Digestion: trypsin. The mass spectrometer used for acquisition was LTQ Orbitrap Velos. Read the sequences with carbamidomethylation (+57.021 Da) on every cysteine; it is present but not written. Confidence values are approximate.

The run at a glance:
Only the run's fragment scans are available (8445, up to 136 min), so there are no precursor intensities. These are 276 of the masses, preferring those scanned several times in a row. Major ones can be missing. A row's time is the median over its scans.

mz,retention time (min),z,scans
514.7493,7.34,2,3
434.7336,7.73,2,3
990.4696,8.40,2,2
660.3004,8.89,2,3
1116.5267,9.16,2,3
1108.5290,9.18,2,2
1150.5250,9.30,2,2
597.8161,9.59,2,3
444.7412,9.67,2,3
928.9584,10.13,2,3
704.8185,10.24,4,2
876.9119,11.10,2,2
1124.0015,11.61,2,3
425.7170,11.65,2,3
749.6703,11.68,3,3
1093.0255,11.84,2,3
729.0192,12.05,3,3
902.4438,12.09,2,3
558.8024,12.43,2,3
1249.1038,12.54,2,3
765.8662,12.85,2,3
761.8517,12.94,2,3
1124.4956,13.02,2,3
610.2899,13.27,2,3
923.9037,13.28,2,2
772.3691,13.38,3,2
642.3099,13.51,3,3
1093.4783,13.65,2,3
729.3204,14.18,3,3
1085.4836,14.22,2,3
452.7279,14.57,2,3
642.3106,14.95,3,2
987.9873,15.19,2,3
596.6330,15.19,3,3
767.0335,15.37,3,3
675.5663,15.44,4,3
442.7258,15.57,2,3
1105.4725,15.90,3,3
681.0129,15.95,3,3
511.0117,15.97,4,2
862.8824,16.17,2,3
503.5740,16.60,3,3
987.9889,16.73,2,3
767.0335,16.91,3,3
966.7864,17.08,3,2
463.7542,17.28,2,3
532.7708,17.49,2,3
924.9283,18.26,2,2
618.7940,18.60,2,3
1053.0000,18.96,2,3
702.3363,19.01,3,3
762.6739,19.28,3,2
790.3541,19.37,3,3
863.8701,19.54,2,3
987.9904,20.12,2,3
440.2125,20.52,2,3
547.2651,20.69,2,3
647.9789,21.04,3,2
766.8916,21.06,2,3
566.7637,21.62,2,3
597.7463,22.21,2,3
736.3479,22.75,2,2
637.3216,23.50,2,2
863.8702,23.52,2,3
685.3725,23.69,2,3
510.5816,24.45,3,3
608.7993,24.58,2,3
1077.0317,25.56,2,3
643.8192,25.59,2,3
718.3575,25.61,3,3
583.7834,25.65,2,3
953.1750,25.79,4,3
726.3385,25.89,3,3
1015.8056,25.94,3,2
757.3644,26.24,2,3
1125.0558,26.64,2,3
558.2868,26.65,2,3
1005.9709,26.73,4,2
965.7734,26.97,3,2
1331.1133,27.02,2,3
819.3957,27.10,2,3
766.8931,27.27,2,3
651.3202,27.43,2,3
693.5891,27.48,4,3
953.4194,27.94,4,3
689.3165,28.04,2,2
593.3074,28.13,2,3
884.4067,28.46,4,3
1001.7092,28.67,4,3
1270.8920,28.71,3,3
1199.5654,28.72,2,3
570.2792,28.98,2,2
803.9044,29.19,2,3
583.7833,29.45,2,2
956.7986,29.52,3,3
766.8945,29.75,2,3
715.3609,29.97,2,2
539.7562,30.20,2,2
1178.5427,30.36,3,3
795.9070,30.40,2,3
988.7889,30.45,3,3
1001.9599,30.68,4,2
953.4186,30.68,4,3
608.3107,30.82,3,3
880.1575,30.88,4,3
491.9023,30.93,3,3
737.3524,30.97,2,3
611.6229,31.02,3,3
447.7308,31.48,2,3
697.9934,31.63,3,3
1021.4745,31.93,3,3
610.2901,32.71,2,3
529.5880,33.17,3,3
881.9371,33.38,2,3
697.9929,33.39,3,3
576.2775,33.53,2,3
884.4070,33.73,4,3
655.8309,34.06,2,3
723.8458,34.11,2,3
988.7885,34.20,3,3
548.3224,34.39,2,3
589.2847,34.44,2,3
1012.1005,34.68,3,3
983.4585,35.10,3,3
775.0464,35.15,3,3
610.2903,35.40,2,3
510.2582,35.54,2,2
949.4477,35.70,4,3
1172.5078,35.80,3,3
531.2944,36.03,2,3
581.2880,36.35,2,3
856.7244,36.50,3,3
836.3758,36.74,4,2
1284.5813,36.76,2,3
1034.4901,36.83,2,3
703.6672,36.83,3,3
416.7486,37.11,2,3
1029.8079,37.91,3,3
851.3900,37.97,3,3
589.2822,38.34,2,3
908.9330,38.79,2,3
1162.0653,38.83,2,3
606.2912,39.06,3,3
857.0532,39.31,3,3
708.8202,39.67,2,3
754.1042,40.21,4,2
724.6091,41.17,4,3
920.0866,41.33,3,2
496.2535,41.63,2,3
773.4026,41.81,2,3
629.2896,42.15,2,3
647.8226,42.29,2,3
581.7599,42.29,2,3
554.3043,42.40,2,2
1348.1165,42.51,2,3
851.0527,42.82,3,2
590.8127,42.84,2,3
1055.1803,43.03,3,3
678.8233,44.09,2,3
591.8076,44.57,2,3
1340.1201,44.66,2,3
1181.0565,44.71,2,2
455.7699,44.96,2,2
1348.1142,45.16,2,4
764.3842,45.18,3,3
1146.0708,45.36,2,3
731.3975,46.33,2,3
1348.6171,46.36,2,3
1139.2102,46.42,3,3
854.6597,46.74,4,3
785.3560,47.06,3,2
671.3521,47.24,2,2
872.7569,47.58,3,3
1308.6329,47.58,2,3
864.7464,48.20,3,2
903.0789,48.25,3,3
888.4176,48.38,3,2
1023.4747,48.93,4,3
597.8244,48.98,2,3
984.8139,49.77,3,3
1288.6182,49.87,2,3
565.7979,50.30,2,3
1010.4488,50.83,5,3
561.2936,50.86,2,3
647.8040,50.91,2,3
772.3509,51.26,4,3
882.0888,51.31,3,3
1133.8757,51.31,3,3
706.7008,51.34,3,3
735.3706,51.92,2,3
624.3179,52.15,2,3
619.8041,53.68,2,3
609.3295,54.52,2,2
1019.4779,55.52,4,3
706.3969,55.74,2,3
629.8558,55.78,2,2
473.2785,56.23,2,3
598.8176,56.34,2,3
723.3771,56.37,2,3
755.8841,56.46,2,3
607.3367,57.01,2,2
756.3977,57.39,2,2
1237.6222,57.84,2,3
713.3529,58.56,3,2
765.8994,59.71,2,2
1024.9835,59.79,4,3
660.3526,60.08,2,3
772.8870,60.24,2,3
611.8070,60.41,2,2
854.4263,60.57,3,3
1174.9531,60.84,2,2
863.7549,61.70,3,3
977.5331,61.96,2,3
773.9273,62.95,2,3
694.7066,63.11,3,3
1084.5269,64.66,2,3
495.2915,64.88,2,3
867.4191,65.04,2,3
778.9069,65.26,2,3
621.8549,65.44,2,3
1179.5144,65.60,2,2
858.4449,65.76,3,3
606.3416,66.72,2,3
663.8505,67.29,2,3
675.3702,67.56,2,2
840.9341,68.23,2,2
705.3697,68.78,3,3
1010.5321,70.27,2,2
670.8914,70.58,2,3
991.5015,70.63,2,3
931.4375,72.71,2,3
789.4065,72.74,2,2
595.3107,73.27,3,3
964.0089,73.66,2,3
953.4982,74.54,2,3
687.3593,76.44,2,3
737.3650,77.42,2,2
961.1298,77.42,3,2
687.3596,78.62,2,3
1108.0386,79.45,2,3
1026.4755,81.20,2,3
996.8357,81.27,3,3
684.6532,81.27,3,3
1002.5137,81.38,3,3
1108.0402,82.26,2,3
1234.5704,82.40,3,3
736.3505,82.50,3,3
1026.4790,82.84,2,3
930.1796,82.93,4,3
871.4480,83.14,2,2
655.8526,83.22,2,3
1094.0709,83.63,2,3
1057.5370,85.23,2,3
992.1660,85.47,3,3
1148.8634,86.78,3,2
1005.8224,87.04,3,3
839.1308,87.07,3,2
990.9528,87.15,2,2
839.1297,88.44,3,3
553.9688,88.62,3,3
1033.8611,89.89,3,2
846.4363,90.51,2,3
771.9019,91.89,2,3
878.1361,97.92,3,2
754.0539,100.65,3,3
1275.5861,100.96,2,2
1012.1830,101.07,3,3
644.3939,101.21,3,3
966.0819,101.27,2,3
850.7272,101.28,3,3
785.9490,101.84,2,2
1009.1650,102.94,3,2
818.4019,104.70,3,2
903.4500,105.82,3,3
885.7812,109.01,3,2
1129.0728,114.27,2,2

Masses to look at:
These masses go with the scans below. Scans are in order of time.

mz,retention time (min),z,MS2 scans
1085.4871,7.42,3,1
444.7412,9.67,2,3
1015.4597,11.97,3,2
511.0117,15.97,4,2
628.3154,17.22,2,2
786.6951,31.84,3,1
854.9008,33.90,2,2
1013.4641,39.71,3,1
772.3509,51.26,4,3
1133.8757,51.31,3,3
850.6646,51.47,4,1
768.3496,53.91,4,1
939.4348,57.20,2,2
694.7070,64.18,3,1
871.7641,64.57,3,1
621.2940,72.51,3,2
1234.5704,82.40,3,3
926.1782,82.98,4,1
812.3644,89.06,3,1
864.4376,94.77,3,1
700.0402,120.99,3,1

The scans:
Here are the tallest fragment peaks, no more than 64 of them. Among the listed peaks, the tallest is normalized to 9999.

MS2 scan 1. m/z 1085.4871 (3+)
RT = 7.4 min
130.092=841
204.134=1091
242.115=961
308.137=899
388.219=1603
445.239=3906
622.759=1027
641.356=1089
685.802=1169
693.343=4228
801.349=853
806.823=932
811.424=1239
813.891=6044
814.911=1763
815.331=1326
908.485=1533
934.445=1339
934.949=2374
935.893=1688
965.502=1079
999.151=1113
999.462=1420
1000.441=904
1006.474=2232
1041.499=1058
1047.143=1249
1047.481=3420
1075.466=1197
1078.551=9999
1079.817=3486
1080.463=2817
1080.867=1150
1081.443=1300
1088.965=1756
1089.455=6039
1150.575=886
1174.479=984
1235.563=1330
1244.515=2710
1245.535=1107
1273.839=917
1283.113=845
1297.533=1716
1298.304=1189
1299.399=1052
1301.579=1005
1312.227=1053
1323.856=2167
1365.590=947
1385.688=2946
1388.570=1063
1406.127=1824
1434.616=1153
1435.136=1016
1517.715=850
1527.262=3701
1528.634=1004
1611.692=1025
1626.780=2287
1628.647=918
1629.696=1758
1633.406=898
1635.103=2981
Peak annotations: 204.134 is y2 +GK | 388.219 is y4 +PS | 445.239 is y5 +G | 641.356 is y7 +PV | 811.424 is y9 +P(ox)G | 908.485 is y10 +P | 965.502 is y11 +G | 1078.551 is y12 +P(ox) | 1385.688 is y15 +P(ox)GH | 693.343 is y15++ | 1626.780 is y18 +P(ox)GA | 813.891 is y18++ | 934.445 is y21++ +P(ox)GA | 1006.474 is y23++ +GS | 1047.143 is y35+++ | 308.137 is b7++ | 1000.441 is b11 | 1088.965 is b24++ | 1080.463 is b24-NH3++ | 1079.817 is precursor-NH3+++ | 934.949 is y21++ isotope | 1047.481 is y35+++ isotope
Match: DGSP(ox)GGKGDRGENGSP(ox)GAP(ox)GAP(ox)GHP(ox)GPP(ox)GPVGPSGK, outside chance, 25%

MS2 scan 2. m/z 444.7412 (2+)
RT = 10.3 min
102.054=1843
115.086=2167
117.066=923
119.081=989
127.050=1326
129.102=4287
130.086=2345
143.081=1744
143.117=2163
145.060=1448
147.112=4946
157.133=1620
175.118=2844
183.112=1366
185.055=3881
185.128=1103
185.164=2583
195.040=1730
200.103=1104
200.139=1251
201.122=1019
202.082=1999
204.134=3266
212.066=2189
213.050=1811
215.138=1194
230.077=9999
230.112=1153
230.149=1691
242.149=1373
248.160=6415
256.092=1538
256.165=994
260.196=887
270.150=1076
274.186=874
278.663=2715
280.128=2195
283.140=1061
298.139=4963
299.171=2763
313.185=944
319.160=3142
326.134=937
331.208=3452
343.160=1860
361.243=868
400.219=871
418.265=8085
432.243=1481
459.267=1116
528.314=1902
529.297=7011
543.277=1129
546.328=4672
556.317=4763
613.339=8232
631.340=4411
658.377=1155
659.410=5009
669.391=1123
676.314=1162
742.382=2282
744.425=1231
Peak annotations: 147.112 is y1 +K | 248.160 is y2 +T | 361.243 is y3 +I | 418.265 is y4 +G | 546.328 is y5 +Q | 659.410 is y6 +I | 230.077 is b2 +DN | 343.160 is b3 +I | 129.102 is y1-H2O | 130.086 is y1-NH3 | 230.149 is y2-H2O | 201.122 is y4-NH3++ | 528.314 is y5-H2O | 529.297 is y5-NH3 | 212.066 is b2-H2O | 213.050 is b2-NH3 | 326.134 is b3-NH3 | 202.082 is a2 | 215.138 is int. IT | 242.149 is int. IQ | 299.171 is int. IQG | 400.219 is int. QGIT
Match: DNIQGITK, probable, 90%

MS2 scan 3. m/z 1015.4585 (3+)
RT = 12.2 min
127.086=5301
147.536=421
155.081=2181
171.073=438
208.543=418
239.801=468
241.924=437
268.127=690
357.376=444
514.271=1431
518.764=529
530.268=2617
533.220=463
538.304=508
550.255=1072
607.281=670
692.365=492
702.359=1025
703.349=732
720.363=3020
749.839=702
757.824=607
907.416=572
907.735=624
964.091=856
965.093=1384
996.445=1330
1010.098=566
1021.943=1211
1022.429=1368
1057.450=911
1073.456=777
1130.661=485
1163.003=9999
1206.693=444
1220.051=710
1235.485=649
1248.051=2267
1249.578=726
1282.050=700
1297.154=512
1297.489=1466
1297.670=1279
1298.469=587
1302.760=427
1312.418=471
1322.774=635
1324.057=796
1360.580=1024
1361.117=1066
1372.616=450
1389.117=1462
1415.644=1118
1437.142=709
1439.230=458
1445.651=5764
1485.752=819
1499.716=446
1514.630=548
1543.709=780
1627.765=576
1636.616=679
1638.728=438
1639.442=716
Peak annotations: 530.268 is y5 | 1073.456 is y11 | 1514.630 is y15 | 757.824 is y15++ | 1021.943 is y21++ | 1163.003 is y24++ +PGQ | 1248.051 is y26++ +GL | 1389.117 is y29++ +GPQ | 1445.651 is y30++ +P(ox) | 964.091 is y30+++ | 996.445 is y31+++ +P | 155.081 is b2 +GP | 268.127 is b3 +P(ox) | 550.255 is b6 +GPQ | 607.281 is b7 +G | 720.363 is b8 +L | 1437.142 is y30-NH3++ | 702.359 is b8-H2O | 703.349 is b8-NH3 | 127.086 is a2 | 692.365 is a8
Match: GPP(ox)GPQGLPGQP(ox)GTAGEP(ox)GRDGNP(ox)GSDGQP(ox)GR, outside chance, 35%

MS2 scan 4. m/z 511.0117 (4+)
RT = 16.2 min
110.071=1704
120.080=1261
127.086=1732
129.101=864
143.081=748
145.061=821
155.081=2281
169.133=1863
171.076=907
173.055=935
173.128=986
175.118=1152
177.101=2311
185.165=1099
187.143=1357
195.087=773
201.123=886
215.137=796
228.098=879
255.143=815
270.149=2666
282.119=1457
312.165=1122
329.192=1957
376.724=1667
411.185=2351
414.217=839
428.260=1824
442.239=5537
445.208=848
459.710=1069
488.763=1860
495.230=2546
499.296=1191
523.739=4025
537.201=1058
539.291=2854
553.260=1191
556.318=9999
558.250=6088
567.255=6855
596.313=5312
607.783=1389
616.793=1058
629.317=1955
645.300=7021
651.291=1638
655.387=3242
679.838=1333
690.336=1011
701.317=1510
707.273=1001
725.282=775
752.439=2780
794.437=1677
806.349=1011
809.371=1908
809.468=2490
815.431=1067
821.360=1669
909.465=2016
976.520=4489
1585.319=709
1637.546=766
Peak annotations: 175.118 is y1 +R | 329.192 is y3 +GP | 428.260 is y4 +V | 499.296 is y5 +A | 556.318 is y6 +G | 655.387 is y7 +V | 752.439 is y8 +P | 376.724 is y8++ | 809.468 is y9 +G | 195.087 is b2 +HG | 651.291 is b6 | 821.360 is b8 +P(ox)G | 411.185 is b8++ | 459.710 is b9++ +P | 495.230 is b10++ +A | 523.739 is b11++ +G | 567.255 is b12++ +S | 616.793 is b13++ +V | 645.300 is b14++ +G | 255.143 is y2-NH3 | 312.165 is y3-NH3 | 539.291 is y6-NH3 | 270.149 is y6-NH3++ | 558.250 is b12-H2O++ | 607.783 is b13-H2O++ | 127.086 is int. GP-CO | 143.081 is int. P(ox)G-CO | 145.061 is int. GS | 155.081 is int. GP | 171.076 is int. P(ox)G | 110.071 is imm(H)
Match: HGNRGEP(ox)GPAGSVGPVGAVGPR, favoured, 75%

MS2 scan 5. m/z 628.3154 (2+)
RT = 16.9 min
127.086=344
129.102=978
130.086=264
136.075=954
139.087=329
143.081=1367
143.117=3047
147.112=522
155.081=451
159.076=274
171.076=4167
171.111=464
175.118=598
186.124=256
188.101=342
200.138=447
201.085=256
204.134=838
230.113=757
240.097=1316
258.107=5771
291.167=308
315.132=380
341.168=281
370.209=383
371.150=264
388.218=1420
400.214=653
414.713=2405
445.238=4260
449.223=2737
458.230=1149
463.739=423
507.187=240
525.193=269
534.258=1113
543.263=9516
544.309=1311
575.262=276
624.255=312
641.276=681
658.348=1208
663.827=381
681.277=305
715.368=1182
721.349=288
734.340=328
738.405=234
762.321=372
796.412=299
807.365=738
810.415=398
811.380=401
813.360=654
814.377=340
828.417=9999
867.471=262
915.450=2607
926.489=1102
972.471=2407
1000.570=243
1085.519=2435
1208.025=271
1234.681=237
Peak annotations: 147.112 is y1 +K | 204.134 is y2 +G | 291.167 is y3 +S | 388.218 is y4 +P | 445.238 is y5 +G | 544.309 is y6 +V | 658.348 is y7 +N | 715.368 is y8 +G | 828.417 is y9 +P(ox) | 414.713 is y9++ | 915.450 is y10 +S | 458.230 is y10++ | 972.471 is y11 +G | 1085.519 is y12 +P(ox) | 543.263 is y12++ | 171.111 is b2 +GL | 129.102 is y1-H2O | 130.086 is y1-NH3 | 186.124 is y2-H2O | 370.209 is y4-H2O | 810.415 is y9-H2O | 449.223 is y10-H2O++ | 534.258 is y12-H2O++ | 143.117 is a2 | 127.086 is int. GP-CO | 143.081 is int. P(ox)G-CO | 155.081 is int. GP | 171.076 is int. P(ox)G | 201.085 is int. SP(ox) | 240.097 is int. P(ox)GS-H2O | 258.107 is int. P(ox)GS
Match: GLP(ox)GSP(ox)GNVGPSGK, probable, 90%

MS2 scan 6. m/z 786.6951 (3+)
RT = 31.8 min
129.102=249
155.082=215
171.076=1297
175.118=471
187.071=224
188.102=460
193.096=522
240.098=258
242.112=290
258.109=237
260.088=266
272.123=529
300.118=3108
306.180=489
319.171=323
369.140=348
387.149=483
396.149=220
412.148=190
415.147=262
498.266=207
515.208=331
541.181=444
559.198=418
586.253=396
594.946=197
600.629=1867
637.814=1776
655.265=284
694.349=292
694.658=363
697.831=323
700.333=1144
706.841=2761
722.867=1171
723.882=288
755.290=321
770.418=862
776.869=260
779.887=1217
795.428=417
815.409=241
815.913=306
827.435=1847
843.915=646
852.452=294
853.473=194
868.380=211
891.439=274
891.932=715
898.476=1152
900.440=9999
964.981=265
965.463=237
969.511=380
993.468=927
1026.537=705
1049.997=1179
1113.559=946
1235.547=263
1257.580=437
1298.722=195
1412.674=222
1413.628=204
Peak annotations: 175.118 is y1 +R | 637.814 is y13++ | 694.349 is y14++ +L | 722.867 is y15++ +G | 779.887 is y16++ +N | 815.409 is y17++ +A | 843.915 is y18++ +G | 900.440 is y19++ +P(ox) | 993.468 is y21++ +GE | 1049.997 is y22++ +P(ox) | 700.333 is y22+++ | 260.088 is b3 +DGS | 559.198 is b6 +P(ox)GE | 891.439 is y19-H2O++ | 891.932 is y19-NH3++ | 412.148 is b5-H2O | 541.181 is b6-H2O | 155.082 is int. GP | 171.076 is int. P(ox)G | 187.071 is int. GE | 240.098 is int. GSP(ox)-H2O | 242.112 is int. P(ox)GA | 258.109 is int. GSP(ox) | 300.118 is int. P(ox)GE | 387.149 is int. SP(ox)GE | 815.913 is y17++ isotope
Match: DGSP(ox)GEP(ox)GANGLP(ox)GAAGERGPSGFR, outside chance, 35%

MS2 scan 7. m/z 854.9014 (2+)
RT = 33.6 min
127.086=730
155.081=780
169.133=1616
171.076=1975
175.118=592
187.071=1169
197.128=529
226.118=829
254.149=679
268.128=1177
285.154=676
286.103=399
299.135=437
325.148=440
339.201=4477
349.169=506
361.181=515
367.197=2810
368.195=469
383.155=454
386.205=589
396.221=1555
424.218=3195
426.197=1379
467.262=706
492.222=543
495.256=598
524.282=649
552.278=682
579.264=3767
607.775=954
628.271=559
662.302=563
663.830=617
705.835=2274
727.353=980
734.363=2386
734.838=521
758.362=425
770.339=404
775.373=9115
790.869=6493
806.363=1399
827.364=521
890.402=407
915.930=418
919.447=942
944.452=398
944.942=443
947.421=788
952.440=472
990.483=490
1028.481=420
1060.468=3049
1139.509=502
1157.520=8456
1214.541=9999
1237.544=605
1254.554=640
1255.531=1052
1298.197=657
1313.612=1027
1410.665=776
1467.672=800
Peak annotations: 175.118 is y1 +R | 361.181 is y3 +GE | 492.222 is y4 +M | 775.373 is y7 +P(ox)GL | 890.402 is y8 +D | 947.421 is y9 +G | 1060.468 is y10 +P(ox) | 1157.520 is y11 +P | 579.264 is y11++ | 1214.541 is y12 +G | 607.775 is y12++ | 1313.612 is y13 +V | 1410.665 is y14 +P | 705.835 is y14++ | 1467.672 is y15 +G | 790.869 is y16++ +P(ox) | 299.135 is b4 | 495.256 is b6 +PV | 552.278 is b7 +G | 1139.509 is y11-H2O | 467.262 is a6 | 524.282 is a7 | 127.086 is int. GP-CO | 155.081 is int. GP | 169.133 is int. PV-CO | 171.076 is int. P(ox)G | 187.071 is int. GE | 197.128 is int. PV | 254.149 is int. GPV | 268.128 is int. P(ox)GP | 286.103 is int. P(ox)GD | 325.148 is int. GPP(ox)G | 367.197 is int. P(ox)GPV | 383.155 is int. PP(ox)GD | 424.218 is int. P(ox)GPVG
Match: GAP(ox)GPVGPP(ox)GDP(ox)GLMGER, favoured, 70%

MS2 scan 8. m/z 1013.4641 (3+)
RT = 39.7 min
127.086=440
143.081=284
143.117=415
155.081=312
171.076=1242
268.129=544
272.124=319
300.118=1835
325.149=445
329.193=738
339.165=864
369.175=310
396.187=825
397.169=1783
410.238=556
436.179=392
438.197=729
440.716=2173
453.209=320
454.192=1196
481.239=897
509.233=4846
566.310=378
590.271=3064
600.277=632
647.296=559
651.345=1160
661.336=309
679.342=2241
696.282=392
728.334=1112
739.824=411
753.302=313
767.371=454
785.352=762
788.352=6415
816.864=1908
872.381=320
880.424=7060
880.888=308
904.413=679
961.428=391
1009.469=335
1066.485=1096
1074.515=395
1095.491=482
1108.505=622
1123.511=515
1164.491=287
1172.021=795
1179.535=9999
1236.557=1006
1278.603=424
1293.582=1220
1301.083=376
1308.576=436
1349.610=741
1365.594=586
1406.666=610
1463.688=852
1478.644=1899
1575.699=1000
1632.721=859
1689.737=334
Peak annotations: 329.193 is y3 +GPR | 1478.644 is y16 | 739.824 is y16++ | 1575.699 is y17 +P | 788.352 is y17++ | 1632.721 is y18 +G | 816.864 is y18++ | 880.888 is y19++ +Q | 1095.491 is y23++ | 1301.083 is y28++ | 1349.610 is y29++ +P | 679.342 is b8 | 1074.515 is b12 | 1278.603 is b14 +GF | 1406.666 is b15 +Q | 1463.688 is b16 +G | 872.381 is y19-NH3++ | 1172.021 is y25-NH3++ | 661.336 is b8-H2O | 143.117 is a2 | 268.129 is int. P(ox)GP | 325.149 is int. GPP(ox)G | 339.165 is int. PP(ox)GA | 396.187 is int. P(ox)GPQ | 438.197 is int. P(ox)GPP(ox)G | 509.233 is int. P(ox)GPP(ox)GA
Match: GLP(ox)GPP(ox)GAP(ox)GPQGFQGPPGEPGEPGGSGPMGPR, outside chance, 35%

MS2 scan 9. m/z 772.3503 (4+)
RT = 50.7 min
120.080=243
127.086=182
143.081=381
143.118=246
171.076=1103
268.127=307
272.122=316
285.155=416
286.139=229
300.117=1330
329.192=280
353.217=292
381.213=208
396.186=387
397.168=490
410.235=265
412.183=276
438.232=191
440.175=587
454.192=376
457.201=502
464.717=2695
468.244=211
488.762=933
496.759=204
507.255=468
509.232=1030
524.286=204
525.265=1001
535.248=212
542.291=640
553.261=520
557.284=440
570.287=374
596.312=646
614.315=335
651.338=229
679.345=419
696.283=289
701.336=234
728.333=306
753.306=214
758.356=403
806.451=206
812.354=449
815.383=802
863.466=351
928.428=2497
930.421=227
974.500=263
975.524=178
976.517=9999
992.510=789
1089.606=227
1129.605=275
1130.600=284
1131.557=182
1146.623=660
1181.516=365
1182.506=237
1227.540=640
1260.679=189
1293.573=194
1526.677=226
Peak annotations: 329.192 is y3 +GPR | 557.284 is y5 +PM | 614.315 is y6 +G | 701.336 is y7 +S | 758.356 is y8 +G | 815.383 is y9 +G | 928.428 is y10 +P(ox) | 464.717 is y10++ | 1227.540 is y13 +P(ox)GE | 1526.677 is y16 +P(ox)GE | 812.354 is y17++ +P | 438.232 is b5 | 679.345 is b8 +P(ox)GA | 1131.557 is b13 | 143.118 is a2 | 268.127 is int. P(ox)GP | 300.117 is int. P(ox)GE | 381.213 is int. LP(ox)GP | 396.186 is int. P(ox)GPQ | 397.168 is int. PP(ox)GE | 412.183 is int. P(ox)GAP(ox)G | 509.232 is int. P(ox)GPP(ox)GA | 120.080 is imm(F)
Match: GLP(ox)GPP(ox)GAP(ox)GPQGFQGPP(ox)GEP(ox)GEP(ox)GGSGPMGPR, outside chance, 30%

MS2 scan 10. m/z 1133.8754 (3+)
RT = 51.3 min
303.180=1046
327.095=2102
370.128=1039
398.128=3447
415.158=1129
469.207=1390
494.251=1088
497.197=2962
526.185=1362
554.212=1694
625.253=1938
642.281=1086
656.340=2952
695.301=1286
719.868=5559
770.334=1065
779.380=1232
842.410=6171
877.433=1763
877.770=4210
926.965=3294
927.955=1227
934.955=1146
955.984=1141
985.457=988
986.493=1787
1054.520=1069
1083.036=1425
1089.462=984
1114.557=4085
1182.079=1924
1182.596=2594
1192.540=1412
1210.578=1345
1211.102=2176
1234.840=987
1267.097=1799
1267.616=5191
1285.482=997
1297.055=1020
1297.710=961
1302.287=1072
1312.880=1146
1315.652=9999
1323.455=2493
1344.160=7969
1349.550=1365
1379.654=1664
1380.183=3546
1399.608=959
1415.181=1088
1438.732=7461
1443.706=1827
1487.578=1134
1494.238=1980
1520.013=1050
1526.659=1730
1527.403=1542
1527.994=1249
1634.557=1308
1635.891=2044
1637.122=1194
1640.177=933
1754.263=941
Peak annotations: nothing assigned
Match: unidentified

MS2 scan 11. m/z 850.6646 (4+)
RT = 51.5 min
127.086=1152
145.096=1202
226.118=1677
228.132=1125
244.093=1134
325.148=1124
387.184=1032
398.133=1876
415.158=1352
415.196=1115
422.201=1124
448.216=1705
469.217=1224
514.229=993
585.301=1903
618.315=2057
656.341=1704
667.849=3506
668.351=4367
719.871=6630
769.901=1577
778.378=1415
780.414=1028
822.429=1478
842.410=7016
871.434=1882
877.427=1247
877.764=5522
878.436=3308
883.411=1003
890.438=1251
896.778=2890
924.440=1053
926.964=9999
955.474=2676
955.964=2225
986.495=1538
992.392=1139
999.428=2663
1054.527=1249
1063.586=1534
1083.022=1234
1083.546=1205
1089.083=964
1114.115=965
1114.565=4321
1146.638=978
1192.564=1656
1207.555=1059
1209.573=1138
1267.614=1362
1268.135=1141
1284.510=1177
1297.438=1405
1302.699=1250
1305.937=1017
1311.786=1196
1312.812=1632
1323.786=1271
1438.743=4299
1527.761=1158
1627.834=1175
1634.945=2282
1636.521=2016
Peak annotations: nothing assigned
Match: unknown

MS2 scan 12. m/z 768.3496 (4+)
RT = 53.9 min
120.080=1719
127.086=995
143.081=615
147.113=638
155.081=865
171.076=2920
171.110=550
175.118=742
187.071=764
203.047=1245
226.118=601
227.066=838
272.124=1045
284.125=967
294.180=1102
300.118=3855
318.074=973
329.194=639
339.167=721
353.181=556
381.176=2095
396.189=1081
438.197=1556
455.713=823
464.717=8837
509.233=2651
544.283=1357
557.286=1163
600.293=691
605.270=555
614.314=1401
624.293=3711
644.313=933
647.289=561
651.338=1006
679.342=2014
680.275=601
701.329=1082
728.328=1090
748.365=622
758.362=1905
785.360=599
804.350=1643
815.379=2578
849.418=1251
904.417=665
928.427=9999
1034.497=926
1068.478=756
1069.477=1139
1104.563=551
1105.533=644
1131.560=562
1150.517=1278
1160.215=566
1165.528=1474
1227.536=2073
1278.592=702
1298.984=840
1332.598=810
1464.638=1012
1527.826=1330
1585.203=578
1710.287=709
Peak annotations: 175.118 is y1 +R | 329.194 is y3 +GP | 557.286 is y5 +PM | 614.314 is y6 +G | 701.329 is y7 +S | 758.362 is y8 +G | 815.379 is y9 +G | 928.427 is y10 +P(ox) | 464.717 is y10++ | 1227.536 is y13 +P(ox)GE | 804.350 is y17++ | 171.110 is b2 +GL | 679.342 is b8 | 849.418 is b10 +P(ox)G | 1131.560 is b13 +PQG | 1278.592 is b14 +F | 455.713 is y10-H2O++ | 605.270 is y13-H2O++ | 127.086 is int. GP-CO | 143.081 is int. P(ox)G-CO | 155.081 is int. GP | 171.076 is int. P(ox)G | 187.071 is int. GE | 226.118 is int. PQ | 284.125 is int. PGE | 300.118 is int. GEP(ox) | 339.167 is int. PP(ox)GA | 381.176 is int. P(ox)GPP(ox) | 396.189 is int. P(ox)GPQ | 438.197 is int. P(ox)GPP(ox)G | 509.233 is int. P(ox)GPP(ox)GA | 120.080 is imm(F)
Match: GLP(ox)GPP(ox)GAP(ox)GPQGFQGPPGEP(ox)GEP(ox)GGSGPMGPR, outside chance, 35%

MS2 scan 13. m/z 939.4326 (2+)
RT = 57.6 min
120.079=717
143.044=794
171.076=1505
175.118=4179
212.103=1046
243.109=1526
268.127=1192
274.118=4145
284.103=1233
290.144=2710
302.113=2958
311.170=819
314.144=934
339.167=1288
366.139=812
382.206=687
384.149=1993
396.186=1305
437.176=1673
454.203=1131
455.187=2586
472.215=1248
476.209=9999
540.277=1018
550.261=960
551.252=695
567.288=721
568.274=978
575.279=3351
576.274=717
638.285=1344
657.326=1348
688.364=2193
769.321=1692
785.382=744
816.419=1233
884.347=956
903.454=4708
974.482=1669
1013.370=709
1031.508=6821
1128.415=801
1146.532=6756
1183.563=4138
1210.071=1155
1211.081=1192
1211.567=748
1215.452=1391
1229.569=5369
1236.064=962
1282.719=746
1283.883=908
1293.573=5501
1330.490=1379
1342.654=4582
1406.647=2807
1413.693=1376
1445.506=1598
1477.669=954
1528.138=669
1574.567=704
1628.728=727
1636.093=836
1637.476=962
Peak annotations: 175.118 is y1 +R | 290.144 is y2 +N(deam) | 476.209 is y4 +GE | 575.279 is y5 +V | 688.364 is y6 +L | 816.419 is y7 +Q | 903.454 is y8 +S | 974.482 is y9 +A | 1031.508 is y10 +G | 1146.532 is y11 +D | 1293.573 is y12 +M(ox) | 1406.647 is y13 +L | 1477.669 is y14 +A | 472.215 is b6 | 1229.569 is y12-CH4SO | 638.285 is y12-H2O++ | 1342.654 is y13-CH4SO | 1413.693 is y14-CH4SO | 212.103 is b3-H2O | 384.149 is b5-NH3 | 454.203 is b6-H2O | 455.187 is b6-NH3 | 567.288 is b7-H2O | 568.274 is b7-NH3 | 243.109 is int. AGN | 314.144 is int. AGNA
Match: GTAGNALM(ox)DGASQLVGEN(deam)R, secure, 99%

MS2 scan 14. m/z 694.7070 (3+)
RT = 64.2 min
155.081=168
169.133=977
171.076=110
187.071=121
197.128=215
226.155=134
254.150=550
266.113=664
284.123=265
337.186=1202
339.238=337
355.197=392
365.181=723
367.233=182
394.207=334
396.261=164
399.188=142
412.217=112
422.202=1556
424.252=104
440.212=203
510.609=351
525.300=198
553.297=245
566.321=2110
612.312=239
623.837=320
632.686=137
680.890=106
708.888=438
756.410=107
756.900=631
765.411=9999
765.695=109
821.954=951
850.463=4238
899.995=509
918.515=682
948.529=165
Peak annotations: 918.515 is y10 | 566.321 is y12++ +GR | 623.837 is y13++ +D | 708.888 is y15++ +GI | 765.411 is y16++ +P(ox) | 821.954 is y17++ +L | 850.463 is y18++ +G | 899.995 is y19++ +V | 948.529 is y20++ +P | 632.686 is y20+++ | 187.071 is b2 +EG | 284.123 is b3 +P | 440.212 is b5 +VG | 553.297 is b6 +L | 756.900 is y16-NH3++ | 266.113 is b3-H2O | 365.181 is b4-H2O | 422.202 is b5-H2O | 412.217 is a5 | 525.300 is a6 | 155.081 is int. GP | 169.133 is int. PV-CO | 171.076 is int. P(ox)G | 197.128 is int. PV | 254.150 is int. GPV | 367.233 is int. PVGL | 399.188 is int. P(ox)GID | 612.312 is int. P(ox)GIDGR
Match: EGPVGLP(ox)GIDGRPGPIGPAGPR, uncertain, 40%

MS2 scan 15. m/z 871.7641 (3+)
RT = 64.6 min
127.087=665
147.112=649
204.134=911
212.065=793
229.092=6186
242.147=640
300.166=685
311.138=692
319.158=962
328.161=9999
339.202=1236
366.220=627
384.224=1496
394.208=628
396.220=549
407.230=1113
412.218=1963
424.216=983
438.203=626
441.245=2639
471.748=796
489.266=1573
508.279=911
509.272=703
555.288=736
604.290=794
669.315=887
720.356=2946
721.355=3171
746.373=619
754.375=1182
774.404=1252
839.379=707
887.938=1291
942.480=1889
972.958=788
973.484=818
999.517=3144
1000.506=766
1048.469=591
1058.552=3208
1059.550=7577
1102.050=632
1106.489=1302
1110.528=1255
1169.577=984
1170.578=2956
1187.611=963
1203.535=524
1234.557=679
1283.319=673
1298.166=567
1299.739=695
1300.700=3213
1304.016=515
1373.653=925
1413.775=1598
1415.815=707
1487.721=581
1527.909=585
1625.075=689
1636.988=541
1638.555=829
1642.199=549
Peak annotations: 147.112 is y1 +K | 204.134 is y2 +G | 319.158 is y3 +D | 489.266 is y5 +GL | 604.290 is y6 +D | 774.404 is y8 +GL | 942.480 is y10 +PA | 471.748 is y10++ | 999.517 is y11 +G | 887.938 is y19++ | 412.218 is b5 | 669.315 is b8 +P(ox)GS | 839.379 is b10 +P(ox)G | 1373.653 is b16 | 1110.528 is y12-NH3 | 555.288 is y12-H2O++ | 394.208 is b5-H2O | 127.087 is a2 | 384.224 is a5 | 242.147 is int. AGL | 339.202 is int. PAGL | 396.220 is int. IQGP | 509.272 is int. PP(ox)GIQ
Match: GPSGLP(ox)GSP(ox)GPP(ox)GPP(ox)GIQGPAGLDGLDGK, outside chance, 35%

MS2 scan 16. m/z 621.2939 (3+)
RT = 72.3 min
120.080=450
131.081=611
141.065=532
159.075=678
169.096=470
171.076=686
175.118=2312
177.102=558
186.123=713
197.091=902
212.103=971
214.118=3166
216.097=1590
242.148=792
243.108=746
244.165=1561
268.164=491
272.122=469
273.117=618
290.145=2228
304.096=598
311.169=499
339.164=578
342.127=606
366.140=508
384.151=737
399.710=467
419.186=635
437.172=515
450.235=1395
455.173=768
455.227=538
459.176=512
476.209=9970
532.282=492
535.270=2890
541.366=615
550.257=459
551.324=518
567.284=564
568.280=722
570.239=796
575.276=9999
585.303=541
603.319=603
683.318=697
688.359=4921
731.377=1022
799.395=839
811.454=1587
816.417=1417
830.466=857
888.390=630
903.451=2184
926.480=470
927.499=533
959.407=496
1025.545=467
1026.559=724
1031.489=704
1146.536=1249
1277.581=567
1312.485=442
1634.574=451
Against scan 13, the neutral mass is about 15.99 Da lighter. Shared peaks include that scan's y1, y2, y4, y5, y6, y7, y8 and y11. Shifted by that mass: scan 13's y12 to 1277.581.
Peak annotations: 175.118 is y1 +R | 290.145 is y2 +N(deam) | 419.186 is y3 +E | 476.209 is y4 +G | 575.276 is y5 +V | 688.359 is y6 +L | 816.417 is y7 +Q | 903.451 is y8 +S | 1146.536 is y11 +DGA | 1277.581 is y12 +M | 159.075 is b2 +GT | 585.303 is b7 | 888.390 is b10 +MDG | 273.117 is y2-NH3 | 459.176 is y4-NH3 | 799.395 is y7-NH3 | 399.710 is y7-H2O++ | 141.065 is b2-H2O | 212.103 is b3-H2O | 384.151 is b5-NH3 | 567.284 is b7-H2O | 131.081 is a2 | 216.097 is int. SQ | 242.148 is int. QL | 243.108 is int. AGN | 304.096 is int. MDG
Match: GTAGNALMDGASQLVGEN(deam)R, secure, 99%

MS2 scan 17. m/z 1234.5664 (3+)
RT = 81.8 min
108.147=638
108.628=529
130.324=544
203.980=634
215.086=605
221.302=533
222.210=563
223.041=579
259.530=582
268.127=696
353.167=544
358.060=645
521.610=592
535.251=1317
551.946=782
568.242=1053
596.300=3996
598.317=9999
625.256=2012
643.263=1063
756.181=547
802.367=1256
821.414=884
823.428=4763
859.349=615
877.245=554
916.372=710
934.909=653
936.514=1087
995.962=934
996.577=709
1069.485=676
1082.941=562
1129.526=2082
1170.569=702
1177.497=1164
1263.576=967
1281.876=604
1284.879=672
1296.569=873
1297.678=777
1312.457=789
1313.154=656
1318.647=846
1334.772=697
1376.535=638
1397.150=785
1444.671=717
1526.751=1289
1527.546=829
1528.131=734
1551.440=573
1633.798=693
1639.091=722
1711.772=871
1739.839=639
Peak annotations: 598.317 is y5 | 823.428 is y7 +PQ | 936.514 is y8 +L | 995.962 is y18++ | 1129.526 is y21++ +P(ox)PG | 643.263 is b8 | 1177.497 is b14 | 1711.772 is b20 | 1633.798 is y33-H2O++ | 568.242 is b7-H2O | 625.256 is b8-H2O | 268.127 is int. GPP(ox) | 535.251 is int. PP(ox)GPP(ox)G
Match: TGDSGPAGPP(ox)GPP(ox)GP(ox)PGP(ox)PGPPSGGYDFSFLPQPPQEK, outside chance, 10% or TGDSGPAGP(ox)P(ox)GPPGPP(ox)GP(ox)PGPPSGGYDFSFLPQPPQEK, outside chance, 10% or TGDSGPAGP(ox)P(ox)GPPGP(ox)PGPP(ox)GPPSGGYDFSFLPQPPQEK, outside chance, 10%

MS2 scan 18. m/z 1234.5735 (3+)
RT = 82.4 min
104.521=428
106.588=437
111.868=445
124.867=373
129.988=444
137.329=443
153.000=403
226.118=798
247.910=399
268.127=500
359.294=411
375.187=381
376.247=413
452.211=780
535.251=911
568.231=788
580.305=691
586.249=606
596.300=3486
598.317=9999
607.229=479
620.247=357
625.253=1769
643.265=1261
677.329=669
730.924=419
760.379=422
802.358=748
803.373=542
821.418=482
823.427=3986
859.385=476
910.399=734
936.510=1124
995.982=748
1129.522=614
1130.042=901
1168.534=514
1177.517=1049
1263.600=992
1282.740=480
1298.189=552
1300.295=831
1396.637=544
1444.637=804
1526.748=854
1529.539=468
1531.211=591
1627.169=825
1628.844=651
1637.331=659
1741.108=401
Peak annotations: 598.317 is y5 | 823.427 is y7 +PQ | 936.510 is y8 +L | 995.982 is y18++ | 1129.522 is y21++ +P(ox)PG | 1396.637 is y27++ | 586.249 is b7 | 643.265 is b8 +G | 910.399 is b11 +PP(ox)G | 1177.517 is b14 +P(ox)PG | 1444.637 is b17 +P(ox)PG | 580.305 is y5-H2O | 568.231 is b7-H2O | 625.253 is b8-H2O | 226.118 is int. PQ | 268.127 is int. GPP(ox) | 452.211 is int. PPQE | 535.251 is int. PP(ox)GP(ox)PG
Match: TGDSGPAGPP(ox)GP(ox)PGP(ox)PGP(ox)PGPPSGGYDFSFLPQPPQEK, outside chance, 5% or TGDSGPAGP(ox)PGPP(ox)GP(ox)PGP(ox)PGPPSGGYDFSFLPQPPQEK, outside chance, 5% or TGDSGPAGP(ox)PGP(ox)PGPP(ox)GP(ox)PGPPSGGYDFSFLPQPPQEK, outside chance, 5% or TGDSGPAGP(ox)PGP(ox)PGP(ox)PGPP(ox)GPPSGGYDFSFLPQPPQEK, outside chance, 5%

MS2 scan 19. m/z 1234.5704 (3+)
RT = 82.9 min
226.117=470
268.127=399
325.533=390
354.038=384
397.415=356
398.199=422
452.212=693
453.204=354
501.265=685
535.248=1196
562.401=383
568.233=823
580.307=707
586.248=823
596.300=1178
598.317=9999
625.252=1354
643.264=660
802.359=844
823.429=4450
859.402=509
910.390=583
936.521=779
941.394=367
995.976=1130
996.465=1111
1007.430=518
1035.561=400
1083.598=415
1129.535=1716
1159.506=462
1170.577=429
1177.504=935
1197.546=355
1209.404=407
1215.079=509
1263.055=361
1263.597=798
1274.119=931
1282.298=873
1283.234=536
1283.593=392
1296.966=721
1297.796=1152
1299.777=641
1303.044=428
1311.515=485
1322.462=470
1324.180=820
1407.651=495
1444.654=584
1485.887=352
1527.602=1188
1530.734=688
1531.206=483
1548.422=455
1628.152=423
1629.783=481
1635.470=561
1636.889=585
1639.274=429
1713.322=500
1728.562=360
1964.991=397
Peak annotations: 501.265 is y4 | 598.317 is y5 +P | 823.429 is y7 +PQ | 936.521 is y8 +L | 1083.598 is y9 +F | 995.976 is y18++ | 1129.535 is y21++ +P(ox)PG | 586.248 is b7 | 643.264 is b8 +G | 910.390 is b11 +P(ox)PG | 1007.430 is b12 +P | 1177.504 is b14 +P(ox)G | 1444.654 is b17 +PP(ox)G | 580.307 is y5-H2O | 568.233 is b7-H2O | 625.252 is b8-H2O | 1159.506 is b14-H2O | 226.117 is int. PQ | 268.127 is int. GP(ox)P | 452.212 is int. PPQE | 535.248 is int. P(ox)PGPP(ox)G
Match: TGDSGPAGP(ox)PGPP(ox)GPP(ox)GP(ox)PGPPSGGYDFSFLPQPPQEK, outside chance, 10% or TGDSGPAGP(ox)PGPP(ox)GP(ox)PGPP(ox)GPPSGGYDFSFLPQPPQEK, outside chance, 10% or TGDSGPAGPP(ox)GPP(ox)GP(ox)PGP(ox)PGPPSGGYDFSFLPQPPQEK, outside chance, 10%

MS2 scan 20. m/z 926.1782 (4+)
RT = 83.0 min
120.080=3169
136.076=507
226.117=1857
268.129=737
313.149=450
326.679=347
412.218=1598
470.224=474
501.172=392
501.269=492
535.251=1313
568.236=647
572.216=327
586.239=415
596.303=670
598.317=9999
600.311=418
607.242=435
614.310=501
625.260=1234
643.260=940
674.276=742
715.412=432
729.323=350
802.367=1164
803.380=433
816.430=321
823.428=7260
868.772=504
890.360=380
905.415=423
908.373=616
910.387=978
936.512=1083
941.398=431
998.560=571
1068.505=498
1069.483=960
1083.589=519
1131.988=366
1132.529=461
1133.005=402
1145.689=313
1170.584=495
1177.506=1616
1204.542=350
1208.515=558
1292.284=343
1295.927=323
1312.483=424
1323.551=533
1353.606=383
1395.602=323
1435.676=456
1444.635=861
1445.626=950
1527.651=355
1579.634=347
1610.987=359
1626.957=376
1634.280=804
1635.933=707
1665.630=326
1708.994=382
Peak annotations: 501.269 is y4 | 598.317 is y5 +P | 823.428 is y7 +PQ | 412.218 is y7++ | 936.512 is y8 +L | 1083.589 is y9 +F | 586.239 is b7 | 643.260 is b8 +G | 910.387 is b11 +P(ox)PG | 1177.506 is b14 +PP(ox)G | 1444.635 is b17 +P(ox)PG | 1634.280 is y33-NH3++ | 568.236 is b7-H2O | 625.260 is b8-H2O | 226.117 is int. PQ | 268.129 is int. GP(ox)P | 313.149 is int. SGPA | 535.251 is int. P(ox)PGPP(ox)G | 120.080 is imm(F) | 136.076 is imm(Y)
Match: TGDSGPAGP(ox)PGPP(ox)GP(ox)PGP(ox)PGPPSGGYDFSFLPQPPQEK, outside chance, 5% or TGDSGPAGP(ox)PGP(ox)PGPP(ox)GP(ox)PGPPSGGYDFSFLPQPPQEK, outside chance, 5% or TGDSGPAGP(ox)PGP(ox)PGP(ox)PGPP(ox)GPPSGGYDFSFLPQPPQEK, outside chance, 5% or TGDSGPAGPP(ox)GP(ox)PGP(ox)PGP(ox)PGPPSGGYDFSFLPQPPQEK, outside chance, 5%

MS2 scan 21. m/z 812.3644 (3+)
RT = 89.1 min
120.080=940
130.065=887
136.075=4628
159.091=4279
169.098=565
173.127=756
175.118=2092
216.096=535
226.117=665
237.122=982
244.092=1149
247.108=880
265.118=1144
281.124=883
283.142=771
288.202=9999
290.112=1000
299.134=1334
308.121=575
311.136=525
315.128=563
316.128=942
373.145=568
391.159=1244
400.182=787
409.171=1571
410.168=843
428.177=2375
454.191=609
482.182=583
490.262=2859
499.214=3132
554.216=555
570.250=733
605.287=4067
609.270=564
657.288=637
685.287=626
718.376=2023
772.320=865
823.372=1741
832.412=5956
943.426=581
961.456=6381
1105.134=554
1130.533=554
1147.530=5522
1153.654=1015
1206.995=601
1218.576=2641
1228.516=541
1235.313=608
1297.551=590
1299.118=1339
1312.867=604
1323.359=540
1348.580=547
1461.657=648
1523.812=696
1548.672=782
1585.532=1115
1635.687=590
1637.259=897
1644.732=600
Peak annotations: 175.118 is y1 +R | 288.202 is y2 +I | 490.262 is y4 +SD | 605.287 is y5 +D | 718.376 is y6 +L | 832.412 is y7 +N | 961.456 is y8 +E | 1147.530 is y9 +W | 1218.576 is y10 +A | 1461.657 is y12 +NE | 1548.672 is y13 +S | 823.372 is y14++ +P | 308.121 is b3 +GSY | 409.171 is b4 +T | 237.122 is y4-NH3++ | 290.112 is b3-H2O | 391.159 is b4-H2O | 554.216 is b5-H2O | 772.320 is b7-H2O | 169.098 is int. AP | 216.096 is int. NE-CO | 244.092 is int. NE | 247.108 is int. YT-H2O | 265.118 is int. YT | 281.124 is int. PSN-H2O | 283.142 is int. YF-CO | 299.134 is int. PSN | 311.136 is int. YF | 315.128 is int. NEA | 316.128 is int. WE | 410.168 is int. YTY-H2O | 428.177 is int. YTY | 499.214 is int. PSNEA | 685.287 is int. PSNEAW | 120.080 is imm(F) | 136.075 is imm(Y) | 159.091 is imm(W)
Match: GSYTYFAPSNEAWENLDSDIR, secure, 99%

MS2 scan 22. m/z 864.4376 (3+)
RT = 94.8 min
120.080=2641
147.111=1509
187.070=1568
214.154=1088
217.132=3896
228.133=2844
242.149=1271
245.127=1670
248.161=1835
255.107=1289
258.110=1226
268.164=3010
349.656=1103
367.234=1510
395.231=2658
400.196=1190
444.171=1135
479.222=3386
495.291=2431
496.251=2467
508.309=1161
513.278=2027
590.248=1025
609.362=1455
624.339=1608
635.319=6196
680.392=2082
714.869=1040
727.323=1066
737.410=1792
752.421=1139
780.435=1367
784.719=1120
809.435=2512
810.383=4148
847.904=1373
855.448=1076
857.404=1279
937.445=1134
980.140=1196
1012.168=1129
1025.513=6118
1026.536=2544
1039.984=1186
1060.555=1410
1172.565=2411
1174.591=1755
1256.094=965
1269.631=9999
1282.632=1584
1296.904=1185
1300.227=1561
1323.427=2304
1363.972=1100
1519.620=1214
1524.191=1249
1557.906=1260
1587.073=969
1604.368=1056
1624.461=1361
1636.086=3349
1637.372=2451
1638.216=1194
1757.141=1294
Peak annotations: 147.111 is y1 +K | 248.161 is y2 +T | 395.231 is y3 +F | 508.309 is y4 +L | 609.362 is y5 +T | 680.392 is y6 +A | 809.435 is y7 +E | 1025.513 is y9 +SE | 1172.565 is y10 +F | 1269.631 is y11 +P | 635.319 is y11++ | 400.196 is b4 | 513.278 is b5 +L | 780.435 is b8 +PGL | 847.904 is y15-H2O++ | 496.251 is b5-NH3 | 268.164 is int. LPG | 367.234 is int. PGLV | 444.171 is int. QEGE | 495.291 is int. PGLVQ | 590.248 is int. PFSEE | 120.080 is imm(F)
Match: GARN(deam)LPGLVQEGEPFSEEATLFTK, uncertain, 50% or GAR(cit)NLPGLVQEGEPFSEEATLFTK, uncertain, 45%

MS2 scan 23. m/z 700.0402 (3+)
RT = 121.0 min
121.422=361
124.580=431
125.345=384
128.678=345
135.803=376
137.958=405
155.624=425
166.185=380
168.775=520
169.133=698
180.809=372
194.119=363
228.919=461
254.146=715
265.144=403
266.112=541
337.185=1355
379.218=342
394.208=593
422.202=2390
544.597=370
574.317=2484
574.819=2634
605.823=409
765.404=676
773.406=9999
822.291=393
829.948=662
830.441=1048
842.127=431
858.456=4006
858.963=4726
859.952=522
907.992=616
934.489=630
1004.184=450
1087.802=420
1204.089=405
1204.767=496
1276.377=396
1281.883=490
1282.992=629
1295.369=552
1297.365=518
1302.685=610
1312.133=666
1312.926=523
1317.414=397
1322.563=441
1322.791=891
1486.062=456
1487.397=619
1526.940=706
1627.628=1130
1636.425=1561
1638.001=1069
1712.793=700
Peak annotations: 574.317 is y12++ | 773.406 is y16++ | 829.948 is y17++ +L | 858.456 is y18++ +G | 907.992 is y19++ +V | 266.112 is b3-H2O | 422.202 is b5-H2O | 574.819 is y12++ isotope | 858.963 is y18++ isotope
Match: EGPVGLP(ox)GIDGRP(ox)GPIGPAGPR, outside chance, 30%

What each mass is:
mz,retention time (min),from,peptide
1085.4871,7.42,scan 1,DGSP(ox)GGKGDRGENGSP(ox)GAP(ox)GAP(ox)GHP(ox)GPP(ox)GPVGPSGK (only a guess)
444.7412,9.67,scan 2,DNIQGITK
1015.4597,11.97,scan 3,GPP(ox)GPQGLPGQP(ox)GTAGEP(ox)GRDGNP(ox)GSDGQP(ox)GR (only a guess)
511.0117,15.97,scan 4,HGNRGEP(ox)GPAGSVGPVGAVGPR (uncertain)
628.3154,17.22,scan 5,GLP(ox)GSP(ox)GNVGPSGK
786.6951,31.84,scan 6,DGSP(ox)GEP(ox)GANGLP(ox)GAAGERGPSGFR (only a guess)
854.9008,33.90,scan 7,GAP(ox)GPVGPP(ox)GDP(ox)GLMGER (uncertain)
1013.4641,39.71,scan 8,GLP(ox)GPP(ox)GAP(ox)GPQGFQGPPGEPGEPGGSGPMGPR (only a guess)
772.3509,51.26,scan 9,GLP(ox)GPP(ox)GAP(ox)GPQGFQGPP(ox)GEP(ox)GEP(ox)GGSGPMGPR (only a guess)
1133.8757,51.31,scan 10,unknown
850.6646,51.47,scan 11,unknown
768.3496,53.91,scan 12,GLP(ox)GPP(ox)GAP(ox)GPQGFQGPPGEP(ox)GEP(ox)GGSGPMGPR (only a guess)
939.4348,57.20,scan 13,GTAGNALM(ox)DGASQLVGEN(deam)R
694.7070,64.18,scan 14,EGPVGLP(ox)GIDGRPGPIGPAGPR (only a guess)
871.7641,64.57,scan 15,GPSGLP(ox)GSP(ox)GPP(ox)GPP(ox)GIQGPAGLDGLDGK (only a guess)
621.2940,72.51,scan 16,GTAGNALMDGASQLVGEN(deam)R
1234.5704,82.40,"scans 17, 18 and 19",TGDSGPAGP(ox)PGPP(ox)GPP(ox)GP(ox)PGPPSGGYDFSFLPQPPQEK (only a guess)
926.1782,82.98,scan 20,TGDSGPAGP(ox)PGPP(ox)GP(ox)PGP(ox)PGPPSGGYDFSFLPQPPQEK (only a guess)
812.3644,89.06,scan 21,GSYTYFAPSNEAWENLDSDIR
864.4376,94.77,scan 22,GARN(deam)LPGLVQEGEPFSEEATLFTK (site uncertain)
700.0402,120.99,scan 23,EGPVGLP(ox)GIDGRP(ox)GPIGPAGPR (only a guess)